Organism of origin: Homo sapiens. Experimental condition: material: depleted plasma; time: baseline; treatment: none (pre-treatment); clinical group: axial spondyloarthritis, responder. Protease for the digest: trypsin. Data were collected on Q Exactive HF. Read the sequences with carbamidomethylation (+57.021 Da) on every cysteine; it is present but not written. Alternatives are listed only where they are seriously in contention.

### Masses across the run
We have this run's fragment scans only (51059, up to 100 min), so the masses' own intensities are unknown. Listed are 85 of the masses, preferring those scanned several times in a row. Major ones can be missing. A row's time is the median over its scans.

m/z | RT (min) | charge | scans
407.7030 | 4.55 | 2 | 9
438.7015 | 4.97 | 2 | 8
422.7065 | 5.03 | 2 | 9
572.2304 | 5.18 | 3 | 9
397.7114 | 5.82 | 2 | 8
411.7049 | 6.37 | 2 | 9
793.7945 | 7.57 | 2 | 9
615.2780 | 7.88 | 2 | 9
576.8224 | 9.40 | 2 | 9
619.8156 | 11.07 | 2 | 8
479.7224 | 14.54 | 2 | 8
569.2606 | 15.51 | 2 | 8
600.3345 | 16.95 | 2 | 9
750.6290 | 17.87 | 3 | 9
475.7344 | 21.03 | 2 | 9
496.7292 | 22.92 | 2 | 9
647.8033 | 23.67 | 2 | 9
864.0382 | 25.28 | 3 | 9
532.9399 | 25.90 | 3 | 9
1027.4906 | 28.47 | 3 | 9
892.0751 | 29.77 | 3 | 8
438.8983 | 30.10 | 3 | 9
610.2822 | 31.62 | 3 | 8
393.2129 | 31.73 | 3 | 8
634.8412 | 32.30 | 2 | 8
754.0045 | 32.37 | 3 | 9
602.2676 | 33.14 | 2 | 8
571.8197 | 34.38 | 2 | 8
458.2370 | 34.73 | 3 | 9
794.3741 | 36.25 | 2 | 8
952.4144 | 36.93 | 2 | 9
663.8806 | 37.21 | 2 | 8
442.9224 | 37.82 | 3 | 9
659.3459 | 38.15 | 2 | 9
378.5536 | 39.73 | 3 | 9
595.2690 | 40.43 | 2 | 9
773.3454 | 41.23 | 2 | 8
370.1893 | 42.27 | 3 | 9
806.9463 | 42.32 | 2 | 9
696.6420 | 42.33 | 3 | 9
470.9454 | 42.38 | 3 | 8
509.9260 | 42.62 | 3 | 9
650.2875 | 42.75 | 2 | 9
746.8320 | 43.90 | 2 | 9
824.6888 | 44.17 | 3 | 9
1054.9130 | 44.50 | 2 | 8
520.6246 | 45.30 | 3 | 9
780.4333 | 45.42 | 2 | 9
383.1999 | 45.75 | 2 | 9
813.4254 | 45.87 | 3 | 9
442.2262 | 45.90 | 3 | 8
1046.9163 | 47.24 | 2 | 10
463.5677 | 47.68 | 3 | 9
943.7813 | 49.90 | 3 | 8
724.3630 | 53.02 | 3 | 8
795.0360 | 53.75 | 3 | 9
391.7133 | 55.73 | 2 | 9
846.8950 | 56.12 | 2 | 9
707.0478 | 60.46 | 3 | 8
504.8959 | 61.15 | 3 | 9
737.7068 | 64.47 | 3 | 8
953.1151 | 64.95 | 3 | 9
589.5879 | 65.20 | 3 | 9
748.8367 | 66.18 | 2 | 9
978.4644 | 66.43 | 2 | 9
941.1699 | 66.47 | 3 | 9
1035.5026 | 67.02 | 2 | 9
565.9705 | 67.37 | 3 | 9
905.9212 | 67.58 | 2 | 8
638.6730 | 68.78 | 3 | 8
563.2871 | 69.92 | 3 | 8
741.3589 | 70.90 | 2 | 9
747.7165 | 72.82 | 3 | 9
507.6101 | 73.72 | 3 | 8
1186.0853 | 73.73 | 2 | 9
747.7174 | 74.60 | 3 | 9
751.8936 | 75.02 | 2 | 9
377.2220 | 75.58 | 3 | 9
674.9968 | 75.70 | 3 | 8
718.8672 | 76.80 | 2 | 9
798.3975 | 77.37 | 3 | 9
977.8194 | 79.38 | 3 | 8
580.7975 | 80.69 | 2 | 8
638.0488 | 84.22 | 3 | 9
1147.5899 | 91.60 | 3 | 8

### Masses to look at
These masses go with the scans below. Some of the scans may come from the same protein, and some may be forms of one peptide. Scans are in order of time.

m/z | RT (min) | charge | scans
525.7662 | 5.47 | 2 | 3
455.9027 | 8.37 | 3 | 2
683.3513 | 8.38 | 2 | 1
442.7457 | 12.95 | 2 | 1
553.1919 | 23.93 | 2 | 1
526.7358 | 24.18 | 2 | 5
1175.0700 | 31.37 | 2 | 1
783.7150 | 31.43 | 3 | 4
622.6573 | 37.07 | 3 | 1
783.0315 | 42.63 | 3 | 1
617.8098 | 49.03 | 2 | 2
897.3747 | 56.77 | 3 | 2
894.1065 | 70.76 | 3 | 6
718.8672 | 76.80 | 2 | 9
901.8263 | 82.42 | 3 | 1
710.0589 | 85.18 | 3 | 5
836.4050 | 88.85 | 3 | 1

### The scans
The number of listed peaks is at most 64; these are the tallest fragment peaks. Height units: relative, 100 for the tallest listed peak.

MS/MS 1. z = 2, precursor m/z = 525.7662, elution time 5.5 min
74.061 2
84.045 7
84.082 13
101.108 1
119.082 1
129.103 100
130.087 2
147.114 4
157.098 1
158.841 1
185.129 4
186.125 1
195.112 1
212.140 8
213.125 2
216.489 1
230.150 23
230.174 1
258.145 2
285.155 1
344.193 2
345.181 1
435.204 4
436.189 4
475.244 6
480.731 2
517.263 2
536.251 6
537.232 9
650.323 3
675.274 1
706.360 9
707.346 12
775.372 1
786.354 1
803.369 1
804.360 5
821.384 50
Potential peptides:
#1 TKNGITCQ(deam)K, 98%
Source protein: Plasminogen (PLG, P00747)
Matched peaks: y1 (147.11) | y3 (436.19) | y4 (537.23) | y5 (650.32) | y6 (707.35) | y7 (821.38) | y8++ (475.24) | b2 (230.15) | b3 (344.19) | b7 (775.37) | y1-H2O (129.10) | y1-NH3 (130.09) | y2-H2O (258.15) | y7-H2O (803.37) | y7-NH3 (804.36) | b2-H2O (212.14) | b2-NH3 (213.13) | a1 (74.06) | prec-NH3++ (517.26) | internal-NGI (285.16) | K-NH3 immonium (84.08) | K immonium (101.11)

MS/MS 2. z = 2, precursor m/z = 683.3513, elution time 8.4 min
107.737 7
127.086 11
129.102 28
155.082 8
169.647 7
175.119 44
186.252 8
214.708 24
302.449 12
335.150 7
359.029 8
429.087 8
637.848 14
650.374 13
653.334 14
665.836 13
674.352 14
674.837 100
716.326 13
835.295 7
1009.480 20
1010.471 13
Potential peptides:
#1 GPGKGPRPFHCR, 90%
Source protein: Histidine-rich glycoprotein (HRG, P04196)
Matched peaks: y1 (175.12) | y2 (335.15) | y5 (716.33) | b2 (155.08) | b7 (650.37) | y8-NH3 (1009.48) | a2 (127.09) | prec-H2O++ (674.35) | prec-NH3++ (674.84)

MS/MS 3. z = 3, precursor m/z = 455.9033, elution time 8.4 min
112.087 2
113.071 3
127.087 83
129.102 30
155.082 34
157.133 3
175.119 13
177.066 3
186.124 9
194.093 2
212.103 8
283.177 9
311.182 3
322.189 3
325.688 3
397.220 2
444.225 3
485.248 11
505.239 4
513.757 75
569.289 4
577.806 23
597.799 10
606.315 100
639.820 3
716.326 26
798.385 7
The same neutral mass as scan 2, at another charge and at about the same time. Recurring here: scan 2's b2, y1 and y5.
Potential peptides:
#1 GPGKGPRPFHCR, 99%
Source protein: Histidine-rich glycoprotein (HRG, P04196)
Matched peaks: y1 (175.12) | y5 (716.33) | y7++ (485.25) | y8++ (513.76) | y9++ (577.81) | y10++ (606.32) | b2 (155.08) | b3 (212.10) | b5 (397.22) | b7++ (325.69) | y8-NH3++ (505.24) | y9-NH3++ (569.29) | y10-NH3++ (597.80) | b3-H2O (194.09) | b4-H2O (322.19) | a2 (127.09) | internal-GK (186.12) | internal-PGK (283.18) | internal-GPR (311.18) | R-NH3 immonium (112.09)

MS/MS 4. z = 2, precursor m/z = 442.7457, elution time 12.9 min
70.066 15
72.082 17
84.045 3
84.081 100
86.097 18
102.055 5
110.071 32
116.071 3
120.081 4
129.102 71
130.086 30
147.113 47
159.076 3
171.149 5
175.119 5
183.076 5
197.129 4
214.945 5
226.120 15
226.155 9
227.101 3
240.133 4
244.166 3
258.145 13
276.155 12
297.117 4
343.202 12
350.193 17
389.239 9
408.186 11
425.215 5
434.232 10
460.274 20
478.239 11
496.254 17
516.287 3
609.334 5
Potential peptides:
#1 (pyro)-QANKALEK, 99%
Source protein: Histidine-rich glycoprotein (HRG, P04196)
Matched peaks: y1 (147.11) | y2 (276.16) | y3 (389.24) | y4 (460.27) | b2 (183.08) | b3 (297.12) | b4 (425.22) | b5 (496.25) | b6 (609.33) | y1-H2O (129.10) | y1-NH3 (130.09) | y2-H2O (258.15) | b4-NH3 (408.19) | b5-H2O (478.24) | a1 (84.05) | prec-NH3++ (434.23) | K-NH3 immonium (84.08) | L/I immonium (86.10) | E immonium (102.06)

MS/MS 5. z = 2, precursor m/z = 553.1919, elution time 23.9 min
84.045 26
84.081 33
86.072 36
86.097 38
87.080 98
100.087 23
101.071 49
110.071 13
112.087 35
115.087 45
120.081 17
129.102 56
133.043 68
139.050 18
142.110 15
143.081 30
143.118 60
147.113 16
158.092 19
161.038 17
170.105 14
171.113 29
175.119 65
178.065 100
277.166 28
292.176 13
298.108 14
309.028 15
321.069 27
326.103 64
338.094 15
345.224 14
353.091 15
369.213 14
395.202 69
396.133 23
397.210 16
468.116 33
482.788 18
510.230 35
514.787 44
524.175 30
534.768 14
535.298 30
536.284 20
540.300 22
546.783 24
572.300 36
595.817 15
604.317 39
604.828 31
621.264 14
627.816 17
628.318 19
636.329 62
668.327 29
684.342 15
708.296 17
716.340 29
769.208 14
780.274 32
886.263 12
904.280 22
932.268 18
Potential peptides:
#1 GLQDEDGYR, carrying an iron(III) ion in place of three protons (+52.911 Da) at an undetermined site, 60%
Source protein: Complement C4-A (C4A, P0C0L4) (or a close relative), if the peptide is right
Matched peaks: y1 (175.12) | y3 (395.20) | y4 (510.23) | b2 (171.11) | y1-NH3 (158.09) | y5-H2O (621.26) | a2 (143.12) | E-H2O immonium (84.05) | L/I immonium (86.10) | Q immonium (101.07) | R-NH3 immonium (112.09)

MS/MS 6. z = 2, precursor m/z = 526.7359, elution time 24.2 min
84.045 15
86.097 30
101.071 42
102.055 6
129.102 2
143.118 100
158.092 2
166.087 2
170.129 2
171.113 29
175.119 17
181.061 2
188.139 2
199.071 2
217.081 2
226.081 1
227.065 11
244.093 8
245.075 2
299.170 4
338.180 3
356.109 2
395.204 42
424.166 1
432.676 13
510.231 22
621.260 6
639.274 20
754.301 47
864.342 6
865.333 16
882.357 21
Potential peptides:
#1 GLQDEDGYR, 99%
Source protein: Complement C4-A (C4A, P0C0L4) (or a close relative)
Matched peaks: y1 (175.12) | y2 (338.18) | y3 (395.20) | y4 (510.23) | y5 (639.27) | y6 (754.30) | y7 (882.36) | b2 (171.11) | b3 (299.17) | y1-NH3 (158.09) | y5-H2O (621.26) | y7-H2O (864.34) | y7-NH3 (865.33) | y7-H2O++ (432.68) | a2 (143.12) | internal-DE-CO (217.08) | internal-DE-H2O (227.07) | internal-QD (244.09) | internal-DE (245.08) | E-H2O immonium (84.05) | L/I immonium (86.10) | Q immonium (101.07) | E immonium (102.06)

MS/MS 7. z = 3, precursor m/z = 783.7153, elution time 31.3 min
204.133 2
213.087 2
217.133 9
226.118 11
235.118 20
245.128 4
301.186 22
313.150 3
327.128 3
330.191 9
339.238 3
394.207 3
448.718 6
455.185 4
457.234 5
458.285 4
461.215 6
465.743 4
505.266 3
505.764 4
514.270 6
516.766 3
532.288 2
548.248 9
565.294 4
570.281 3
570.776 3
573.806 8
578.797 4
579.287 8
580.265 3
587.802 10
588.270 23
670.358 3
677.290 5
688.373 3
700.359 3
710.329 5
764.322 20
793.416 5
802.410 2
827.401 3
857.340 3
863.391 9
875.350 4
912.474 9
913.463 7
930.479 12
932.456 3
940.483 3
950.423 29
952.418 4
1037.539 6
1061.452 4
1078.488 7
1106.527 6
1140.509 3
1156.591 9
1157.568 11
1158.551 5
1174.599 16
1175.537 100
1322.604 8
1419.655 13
Potential peptides:
#1 HPLKPDNQPFPQSVSESCPGK, 99%
Source protein: Histidine-rich glycoprotein (HRG, P04196)
Matched peaks: y2 (204.13) | y3 (301.19) | y4 (461.22) | y5 (548.25) | y6 (677.29) | y7 (764.32) | y8 (863.39) | y9 (950.42) | y10 (1078.49) | y11 (1175.54) | y11++ (588.27) | y12 (1322.60) | y13 (1419.66) | y13++ (710.33) | y20++ (1106.53) | b2 (235.12) | b6 (688.37) | b8 (930.48) | b8++ (465.74) | b9++ (514.27) | b10 (1174.60) | b10++ (587.80) | b12++ (700.36) | b14++ (793.42) | y10-NH3 (1061.45) | b3-H2O (330.19) | b4-H2O (458.29) | b6-H2O (670.36) | b8-H2O (912.47) | b8-NH3++ (457.23) | b9-H2O++ (505.27) | b10-H2O (1156.59) | b10-NH3 (1157.57) | b10-H2O++ (578.80) | b10-NH3++ (579.29) | internal-PD (213.09) | internal-PF-CO (217.13) | internal-QP (226.12) | internal-PF (245.13) | internal-PQS (313.15) | internal-PDN (327.13) | internal-PLK (339.24) | internal-PDNQ (455.19) | b9-H2O++ M+1 (505.76)

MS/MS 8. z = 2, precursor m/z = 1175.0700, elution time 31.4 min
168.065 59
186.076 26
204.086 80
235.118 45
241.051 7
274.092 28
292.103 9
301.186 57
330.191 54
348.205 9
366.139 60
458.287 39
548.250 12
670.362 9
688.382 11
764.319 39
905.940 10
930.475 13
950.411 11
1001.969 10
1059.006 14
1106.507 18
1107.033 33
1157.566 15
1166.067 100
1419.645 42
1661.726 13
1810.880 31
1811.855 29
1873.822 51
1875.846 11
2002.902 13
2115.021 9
Same neutral mass as scan 7, at another charge and at about the same time. Shared peaks include scan 7's b2, b6, b8, y3, y5, y7, y9 and y13.
Potential peptides:
#1 HPLKPDNQPFPQSVSESCPGK, 90%
Source protein: Histidine-rich glycoprotein (HRG, P04196)
Matched peaks: y3 (301.19) | y5 (548.25) | y7 (764.32) | y9 (950.41) | y13 (1419.65) | y15 (1661.73) | y17 (1873.82) | y19 (2115.02) | b2 (235.12) | b3 (348.21) | b6 (688.38) | b8 (930.48) | b3-H2O (330.19) | b4-H2O (458.29) | b6-H2O (670.36) | b10-NH3 (1157.57) | prec-H2O++ (1166.07)

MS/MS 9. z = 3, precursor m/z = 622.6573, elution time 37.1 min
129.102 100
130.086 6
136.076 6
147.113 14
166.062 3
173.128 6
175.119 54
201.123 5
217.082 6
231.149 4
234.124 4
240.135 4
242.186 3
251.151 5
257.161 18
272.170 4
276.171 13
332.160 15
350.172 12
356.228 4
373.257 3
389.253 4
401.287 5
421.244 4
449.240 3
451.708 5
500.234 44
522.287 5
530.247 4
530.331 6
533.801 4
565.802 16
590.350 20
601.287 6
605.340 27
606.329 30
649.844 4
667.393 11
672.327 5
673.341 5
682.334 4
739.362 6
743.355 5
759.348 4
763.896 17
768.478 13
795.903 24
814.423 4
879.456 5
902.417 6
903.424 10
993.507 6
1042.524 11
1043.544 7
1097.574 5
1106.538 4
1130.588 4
Potential peptides:
#1 FKLDQKYEM(ox)HELLR, 99%
Source protein: Protein Z-dependent protease inhibitor (SERPINA10, Q9UK55)
Matched peaks: y1 (175.12) | y3 (401.29) | y4 (530.33) | y5 (667.39) | y6 (814.42) | y8 (1106.54) | y11++ (739.36) | y12++ (795.90) | b2 (276.17) | b3 (389.25) | y10-NH3++ (673.34) | Y immonium (136.08)

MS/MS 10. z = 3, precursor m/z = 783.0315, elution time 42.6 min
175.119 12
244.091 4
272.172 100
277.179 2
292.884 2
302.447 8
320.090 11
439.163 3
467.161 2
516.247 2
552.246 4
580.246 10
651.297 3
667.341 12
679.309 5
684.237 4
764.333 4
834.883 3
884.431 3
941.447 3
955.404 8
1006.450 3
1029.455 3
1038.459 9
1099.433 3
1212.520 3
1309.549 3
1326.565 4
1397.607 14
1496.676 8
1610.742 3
Potential peptides:
#1 GDM(ox)FLVANLGTKEPCHSSDPR, 90%
Source protein: Biotinidase (BTD, P43251)
Matched peaks: y1 (175.12) | y2 (272.17) | y8 (955.40) | y15++ (834.88) | y16++ (884.43) | b3 (320.09) | b4 (467.16) | b5 (580.25) | b6 (679.31) | b19++ (1038.46) | b5-CH4SO (516.25) | b19-H2O++ (1029.46) | a4 (439.16) | a5 (552.25) | internal-PCHSSD (684.24)

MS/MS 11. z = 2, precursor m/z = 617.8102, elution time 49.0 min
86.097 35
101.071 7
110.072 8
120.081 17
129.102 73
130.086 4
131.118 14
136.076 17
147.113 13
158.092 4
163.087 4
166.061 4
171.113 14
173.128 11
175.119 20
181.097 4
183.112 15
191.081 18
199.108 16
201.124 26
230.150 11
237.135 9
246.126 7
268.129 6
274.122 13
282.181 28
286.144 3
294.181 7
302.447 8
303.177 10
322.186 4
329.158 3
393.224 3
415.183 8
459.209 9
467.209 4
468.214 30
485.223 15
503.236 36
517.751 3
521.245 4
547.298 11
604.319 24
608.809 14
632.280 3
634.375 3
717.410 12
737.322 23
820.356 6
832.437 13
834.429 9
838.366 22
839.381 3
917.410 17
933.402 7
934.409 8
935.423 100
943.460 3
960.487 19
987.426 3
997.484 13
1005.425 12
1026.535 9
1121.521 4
Potential peptides:
#1 LSVPTSEW(diox)QR, 90%
Matched peaks: y1 (175.12) | y2 (303.18) | y3 (521.25) | y5 (737.32) | y6 (838.37) | y7 (935.42) | y7++ (468.21) | y8++ (517.75) | y9 (1121.52) | b2 (201.12) | y1-NH3 (158.09) | y3-H2O (503.24) | y4-H2O (632.28) | y6-H2O (820.36) | y7-H2O (917.41) | y7-H2O++ (459.21) | b2-H2O (183.11) | b3-H2O (282.18) | a2 (173.13) | internal-PT-CO (171.11) | internal-PT-H2O (181.10) | internal-PT (199.11) | internal-PTSE (415.18) | L/I immonium (86.10) | Q immonium (101.07)

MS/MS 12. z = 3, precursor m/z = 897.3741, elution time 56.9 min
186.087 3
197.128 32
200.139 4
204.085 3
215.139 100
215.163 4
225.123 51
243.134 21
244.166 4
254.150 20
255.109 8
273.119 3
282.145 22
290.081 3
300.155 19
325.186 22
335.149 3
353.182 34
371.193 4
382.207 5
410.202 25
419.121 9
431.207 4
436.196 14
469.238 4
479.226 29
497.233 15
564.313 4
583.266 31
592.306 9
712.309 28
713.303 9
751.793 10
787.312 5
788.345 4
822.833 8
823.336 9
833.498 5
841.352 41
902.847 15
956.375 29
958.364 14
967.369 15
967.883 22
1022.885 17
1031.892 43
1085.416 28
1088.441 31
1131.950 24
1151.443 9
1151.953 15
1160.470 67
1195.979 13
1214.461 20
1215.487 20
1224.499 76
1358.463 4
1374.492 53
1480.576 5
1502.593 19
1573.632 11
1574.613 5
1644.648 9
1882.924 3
Potential peptides:
#1 Q(deam)LGAGSIEECAAKCEEDEEFTCR, 99%
Source protein: Plasminogen (PLG, P00747)
Matched peaks: y2 (335.15) | y3 (436.20) | y4 (583.27) | y5 (712.31) | y6 (841.35) | y7 (956.38) | y8 (1085.42) | y9 (1214.46) | y10 (1374.49) | y11 (1502.59) | y11++ (751.79) | y12 (1573.63) | y12++ (787.31) | y13 (1644.65) | y13++ (822.83) | y14++ (902.85) | y15++ (967.37) | y16++ (1031.89) | y17++ (1088.44) | y18++ (1131.95) | y19++ (1160.47) | y20++ (1195.98) | y21++ (1224.50) | b2 (243.13) | b3 (300.16) | b4 (371.19) | y6-H2O (823.34) | y15-H2O++ (958.36) | y16-H2O++ (1022.89) | y19-H2O++ (1151.44) | y19-NH3++ (1151.95) | y21-H2O++ (1215.49) | b2-H2O (225.12) | b3-H2O (282.15) | b4-H2O (353.18) | b5-H2O (410.20) | b6-H2O (497.23) | a2 (215.14) | internal-GAG (186.09) | internal-AK (200.14) | internal-GAGS (273.12) | internal-EC (290.08) | internal-EEC (419.12) | internal-CAAK (431.21)

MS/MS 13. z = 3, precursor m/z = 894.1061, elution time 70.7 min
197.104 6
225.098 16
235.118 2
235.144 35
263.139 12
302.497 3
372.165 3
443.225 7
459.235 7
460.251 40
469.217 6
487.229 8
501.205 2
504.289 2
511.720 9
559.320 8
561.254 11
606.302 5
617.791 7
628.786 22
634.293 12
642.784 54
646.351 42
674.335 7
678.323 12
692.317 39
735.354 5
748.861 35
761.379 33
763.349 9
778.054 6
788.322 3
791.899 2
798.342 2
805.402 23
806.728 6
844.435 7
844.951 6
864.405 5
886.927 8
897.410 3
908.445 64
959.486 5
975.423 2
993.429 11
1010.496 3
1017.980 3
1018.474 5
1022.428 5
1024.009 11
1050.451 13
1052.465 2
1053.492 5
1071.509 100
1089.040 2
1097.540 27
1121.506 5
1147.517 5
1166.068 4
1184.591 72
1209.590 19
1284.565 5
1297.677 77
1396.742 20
Potential peptides:
#1 YVSHFETEGPHVLLYFDSVPTSR, 99%
Source protein: Complement C4-A (C4A, P0C0L4) (or a close relative)
Matched peaks: y4 (460.25) | y5 (559.32) | y6 (646.35) | y7 (761.38) | y8 (908.45) | y9 (1071.51) | y10 (1184.59) | y11 (1297.68) | y12 (1396.74) | y15++ (844.44) | y17++ (959.49) | y18++ (1024.01) | y19++ (1097.54) | y20++ (1166.07) | y21++ (1209.59) | y21+++ (806.73) | b2 (263.14) | b4 (487.23) | b5 (634.29) | b8 (993.43) | b9 (1050.45) | b11 (1284.57) | b11++ (642.78) | b12++ (692.32) | b13++ (748.86) | b14++ (805.40) | b15++ (886.93) | b17++ (1017.98) | y4-NH3 (443.23) | y9-H2O (1053.49) | b4-H2O (469.22) | b8-H2O (975.42) | a2 (235.14) | a4 (459.24) | a5 (606.30) | internal-SH-CO (197.10) | internal-SH (225.10) | internal-PH (235.12) | internal-SHF (372.17) | internal-SHFE (501.21) | b17++ M+1 (1018.47)

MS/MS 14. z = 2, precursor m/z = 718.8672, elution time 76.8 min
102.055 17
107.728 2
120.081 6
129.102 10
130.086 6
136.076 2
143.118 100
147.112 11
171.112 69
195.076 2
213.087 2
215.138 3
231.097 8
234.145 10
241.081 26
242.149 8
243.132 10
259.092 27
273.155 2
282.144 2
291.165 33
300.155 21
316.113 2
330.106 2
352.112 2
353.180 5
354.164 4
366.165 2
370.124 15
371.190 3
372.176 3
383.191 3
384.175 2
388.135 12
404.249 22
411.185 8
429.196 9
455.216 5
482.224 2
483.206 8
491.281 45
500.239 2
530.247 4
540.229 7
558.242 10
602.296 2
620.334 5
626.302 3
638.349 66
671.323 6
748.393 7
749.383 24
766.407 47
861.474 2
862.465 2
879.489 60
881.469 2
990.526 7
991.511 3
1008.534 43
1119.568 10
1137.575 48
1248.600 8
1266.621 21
Potential peptides:
#1 GLEEELQFSLGSK, 99%
Source protein: Complement C4-A (C4A, P0C0L4) (or a close relative)
Matched peaks: y1 (147.11) | y2 (234.15) | y3 (291.17) | y4 (404.25) | y5 (491.28) | y6 (638.35) | y7 (766.41) | y8 (879.49) | y9 (1008.53) | y10 (1137.58) | y11 (1266.62) | b2 (171.11) | b3 (300.16) | b4 (429.20) | b5 (558.24) | b6 (671.32) | y1-H2O (129.10) | y1-NH3 (130.09) | y3-H2O (273.16) | y6-H2O (620.33) | y7-H2O (748.39) | y7-NH3 (749.38) | y8-H2O (861.47) | y8-NH3 (862.47) | y9-H2O (990.53) | y9-NH3 (991.51) | y10-H2O (1119.57) | y11-H2O (1248.60) | b3-H2O (282.14) | b4-H2O (411.19) | b5-H2O (540.23) | a2 (143.12) | a5 (530.25) | internal-LE-CO (215.14) | internal-EE-CO (231.10) | internal-EE-H2O (241.08) | internal-LQ (242.15) | internal-LE (243.13) | internal-EE (259.09) | internal-ELQ-H2O (353.18) | internal-LEE-H2O (354.16) | internal-EEE-H2O (370.12) | internal-ELQ (371.19) | internal-LEE (372.18) | internal-EEE (388.14) | E immonium (102.06) | F immonium (120.08)

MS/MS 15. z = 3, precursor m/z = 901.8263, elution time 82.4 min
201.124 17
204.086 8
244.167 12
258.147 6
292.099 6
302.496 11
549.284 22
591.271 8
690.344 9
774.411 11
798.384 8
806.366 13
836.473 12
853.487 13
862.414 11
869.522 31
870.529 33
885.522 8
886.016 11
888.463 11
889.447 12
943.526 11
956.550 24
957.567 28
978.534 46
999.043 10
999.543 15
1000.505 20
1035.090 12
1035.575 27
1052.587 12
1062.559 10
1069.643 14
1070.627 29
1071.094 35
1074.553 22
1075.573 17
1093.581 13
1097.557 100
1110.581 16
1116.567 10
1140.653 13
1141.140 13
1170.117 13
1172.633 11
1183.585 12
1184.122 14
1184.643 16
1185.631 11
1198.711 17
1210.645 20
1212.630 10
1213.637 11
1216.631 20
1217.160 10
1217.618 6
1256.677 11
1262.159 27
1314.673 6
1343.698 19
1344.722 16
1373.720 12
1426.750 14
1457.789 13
Potential peptides:
#1 VGLSGM(ox)AIADVTLLSGFHALRADLEK selected as M+3, 60%
Source protein: Complement C4-A (C4A, P0C0L4) (or a close relative), if the peptide is right
Matched peaks: y9 (1052.59) | y11 (1256.68) | y12 (1343.70) | y18++ (978.53) | y19++ (1035.09) | y22++ (1172.63) | y2-H2O (258.15) | y9-NH3 (1035.58) | b15-H2O (1426.75)

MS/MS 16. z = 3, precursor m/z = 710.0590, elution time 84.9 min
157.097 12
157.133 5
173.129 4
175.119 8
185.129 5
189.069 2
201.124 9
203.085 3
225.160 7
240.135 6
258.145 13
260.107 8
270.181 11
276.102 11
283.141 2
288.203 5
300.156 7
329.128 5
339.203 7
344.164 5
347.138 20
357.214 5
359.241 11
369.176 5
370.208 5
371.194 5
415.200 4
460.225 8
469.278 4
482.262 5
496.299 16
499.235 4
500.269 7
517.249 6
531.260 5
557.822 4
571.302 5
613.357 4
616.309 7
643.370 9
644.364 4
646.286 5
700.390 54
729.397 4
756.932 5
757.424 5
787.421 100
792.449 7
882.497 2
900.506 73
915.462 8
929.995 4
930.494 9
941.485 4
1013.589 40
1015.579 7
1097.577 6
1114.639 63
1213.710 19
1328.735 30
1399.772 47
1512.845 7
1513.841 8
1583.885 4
Potential peptides:
#1 VGLSGMAIADVTLLSGFHALR, 99%
Source protein: Complement C4-A (C4A, P0C0L4) (or a close relative)
Matched peaks: y1 (175.12) | y2 (288.20) | y3 (359.24) | y4 (496.30) | y5 (643.37) | y6 (700.39) | y7 (787.42) | y8 (900.51) | y9 (1013.59) | y10 (1114.64) | y10++ (557.82) | y11 (1213.71) | y12 (1328.74) | y13 (1399.77) | y14 (1512.85) | y14++ (756.93) | y15 (1583.89) | y15++ (792.45) | y18++ (930.00) | b2 (157.10) | b3 (270.18) | b4 (357.21) | b7 (616.31) | b8 (729.40) | b10 (915.46) | y8-H2O (882.50) | b4-H2O (339.20) | b12-H2O (1097.58) | internal-AI-CO (157.13) | internal-LS-CO (173.13) | internal-AI (185.13) | internal-GM (189.07) | internal-LS (201.12) | internal-MA (203.09) | internal-GLS-H2O (240.14) | internal-GLS (258.15) | internal-GMA (260.11) | internal-SGM (276.10) | internal-IAD (300.16) | internal-SGMA (347.14) | internal-AIAD (371.19) | y14 M+1 (1513.84)

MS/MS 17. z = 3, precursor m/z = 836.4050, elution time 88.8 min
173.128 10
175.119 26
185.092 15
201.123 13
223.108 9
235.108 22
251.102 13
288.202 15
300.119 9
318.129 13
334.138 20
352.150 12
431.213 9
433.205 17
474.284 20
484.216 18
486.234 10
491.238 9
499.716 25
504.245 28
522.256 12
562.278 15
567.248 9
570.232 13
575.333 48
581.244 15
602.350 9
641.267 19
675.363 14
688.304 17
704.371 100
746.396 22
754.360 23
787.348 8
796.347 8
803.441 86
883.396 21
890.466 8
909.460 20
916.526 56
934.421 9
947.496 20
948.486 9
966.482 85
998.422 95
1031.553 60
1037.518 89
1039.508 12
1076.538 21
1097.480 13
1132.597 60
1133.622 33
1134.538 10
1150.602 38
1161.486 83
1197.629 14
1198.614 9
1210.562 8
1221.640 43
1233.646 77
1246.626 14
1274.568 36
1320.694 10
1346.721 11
Potential peptides:
#1 M(ox)GDHLALEDYLTTDLVETWLR, 99%
Source protein: Protein Z-dependent protease inhibitor (SERPINA10, Q9UK55)
Matched peaks: y1 (175.12) | y2 (288.20) | y3 (474.28) | y4 (575.33) | y5 (704.37) | y6 (803.44) | y7 (916.53) | y8 (1031.55) | y9 (1132.60) | y10 (1233.65) | y11 (1346.72) | b5 (570.23) | b6 (641.27) | b7 (754.36) | b8 (883.40) | b9 (998.42) | b9++ (499.72) | b10 (1161.49) | b10++ (581.24) | b11 (1274.57) | b12++ (688.30) | b14++ (796.35) | y12-H2O++ (746.40) | b9-CH4SO (934.42) | b10-CH4SO (1097.48) | b14-H2O++ (787.35) | internal-TTD-H2O (300.12) | internal-TTD (318.13) | internal-LTTD (431.21)

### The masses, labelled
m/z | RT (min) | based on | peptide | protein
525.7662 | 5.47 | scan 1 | TKNGITCQ(deam)K | PLG
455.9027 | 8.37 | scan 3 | GPGKGPRPFHCR | HRG
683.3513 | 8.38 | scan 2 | GPGKGPRPFHCR | HRG
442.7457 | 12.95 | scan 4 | (pyro)-QANKALEK | HRG
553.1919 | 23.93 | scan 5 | GLQDEDGYR + an iron(III) ion in place of three protons (+52.911 Da) (site open) (uncertain) | C4A (or a close relative), if the peptide is right
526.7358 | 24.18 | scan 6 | GLQDEDGYR | C4A (or a close relative)
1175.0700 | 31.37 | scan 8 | HPLKPDNQPFPQSVSESCPGK | HRG
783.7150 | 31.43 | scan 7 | HPLKPDNQPFPQSVSESCPGK | HRG
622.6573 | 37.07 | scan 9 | FKLDQKYEM(ox)HELLR | SERPINA10
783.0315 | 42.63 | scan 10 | GDM(ox)FLVANLGTKEPCHSSDPR | BTD
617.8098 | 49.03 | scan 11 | LSVPTSEW(diox)QR | -
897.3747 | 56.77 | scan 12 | Q(deam)LGAGSIEECAAKCEEDEEFTCR | PLG
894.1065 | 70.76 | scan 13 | YVSHFETEGPHVLLYFDSVPTSR | C4A (or a close relative)
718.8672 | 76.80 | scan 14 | GLEEELQFSLGSK | C4A (or a close relative)
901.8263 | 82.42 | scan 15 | VGLSGM(ox)AIADVTLLSGFHALRADLEK selected as M+3 (uncertain) | C4A (or a close relative), if the peptide is right
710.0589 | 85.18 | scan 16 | VGLSGMAIADVTLLSGFHALR | C4A (or a close relative)
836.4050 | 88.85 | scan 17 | M(ox)GDHLALEDYLTTDLVETWLR | SERPINA10

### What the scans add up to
- Scans 1 and 12: 2 peptides of Plasminogen (PLG, P00747). These scans cover residues 40-62 and 118-126 of its 810 residues.
- Scans 2, 3, 4, 7 and 8: 3 peptides of Histidine-rich glycoprotein (HRG, P04196). These scans cover residues 157-164, 442-453 and 487-507 of its 525 residues.
- Scans 6, 13, 14 and 16: 4 peptides of Complement C4-A (C4A, P0C0L4). These scans cover residues 1353-1365, 1478-1498, 1511-1533 and 1605-1613 of its 1744 residues. Each could also come from a close relative. Scans 5 and 15 may belong here too.
- Scans 9 and 17: 2 peptides of Protein Z-dependent protease inhibitor (SERPINA10, Q9UK55). These scans cover residues 306-326 and 340-353 of its 444 residues.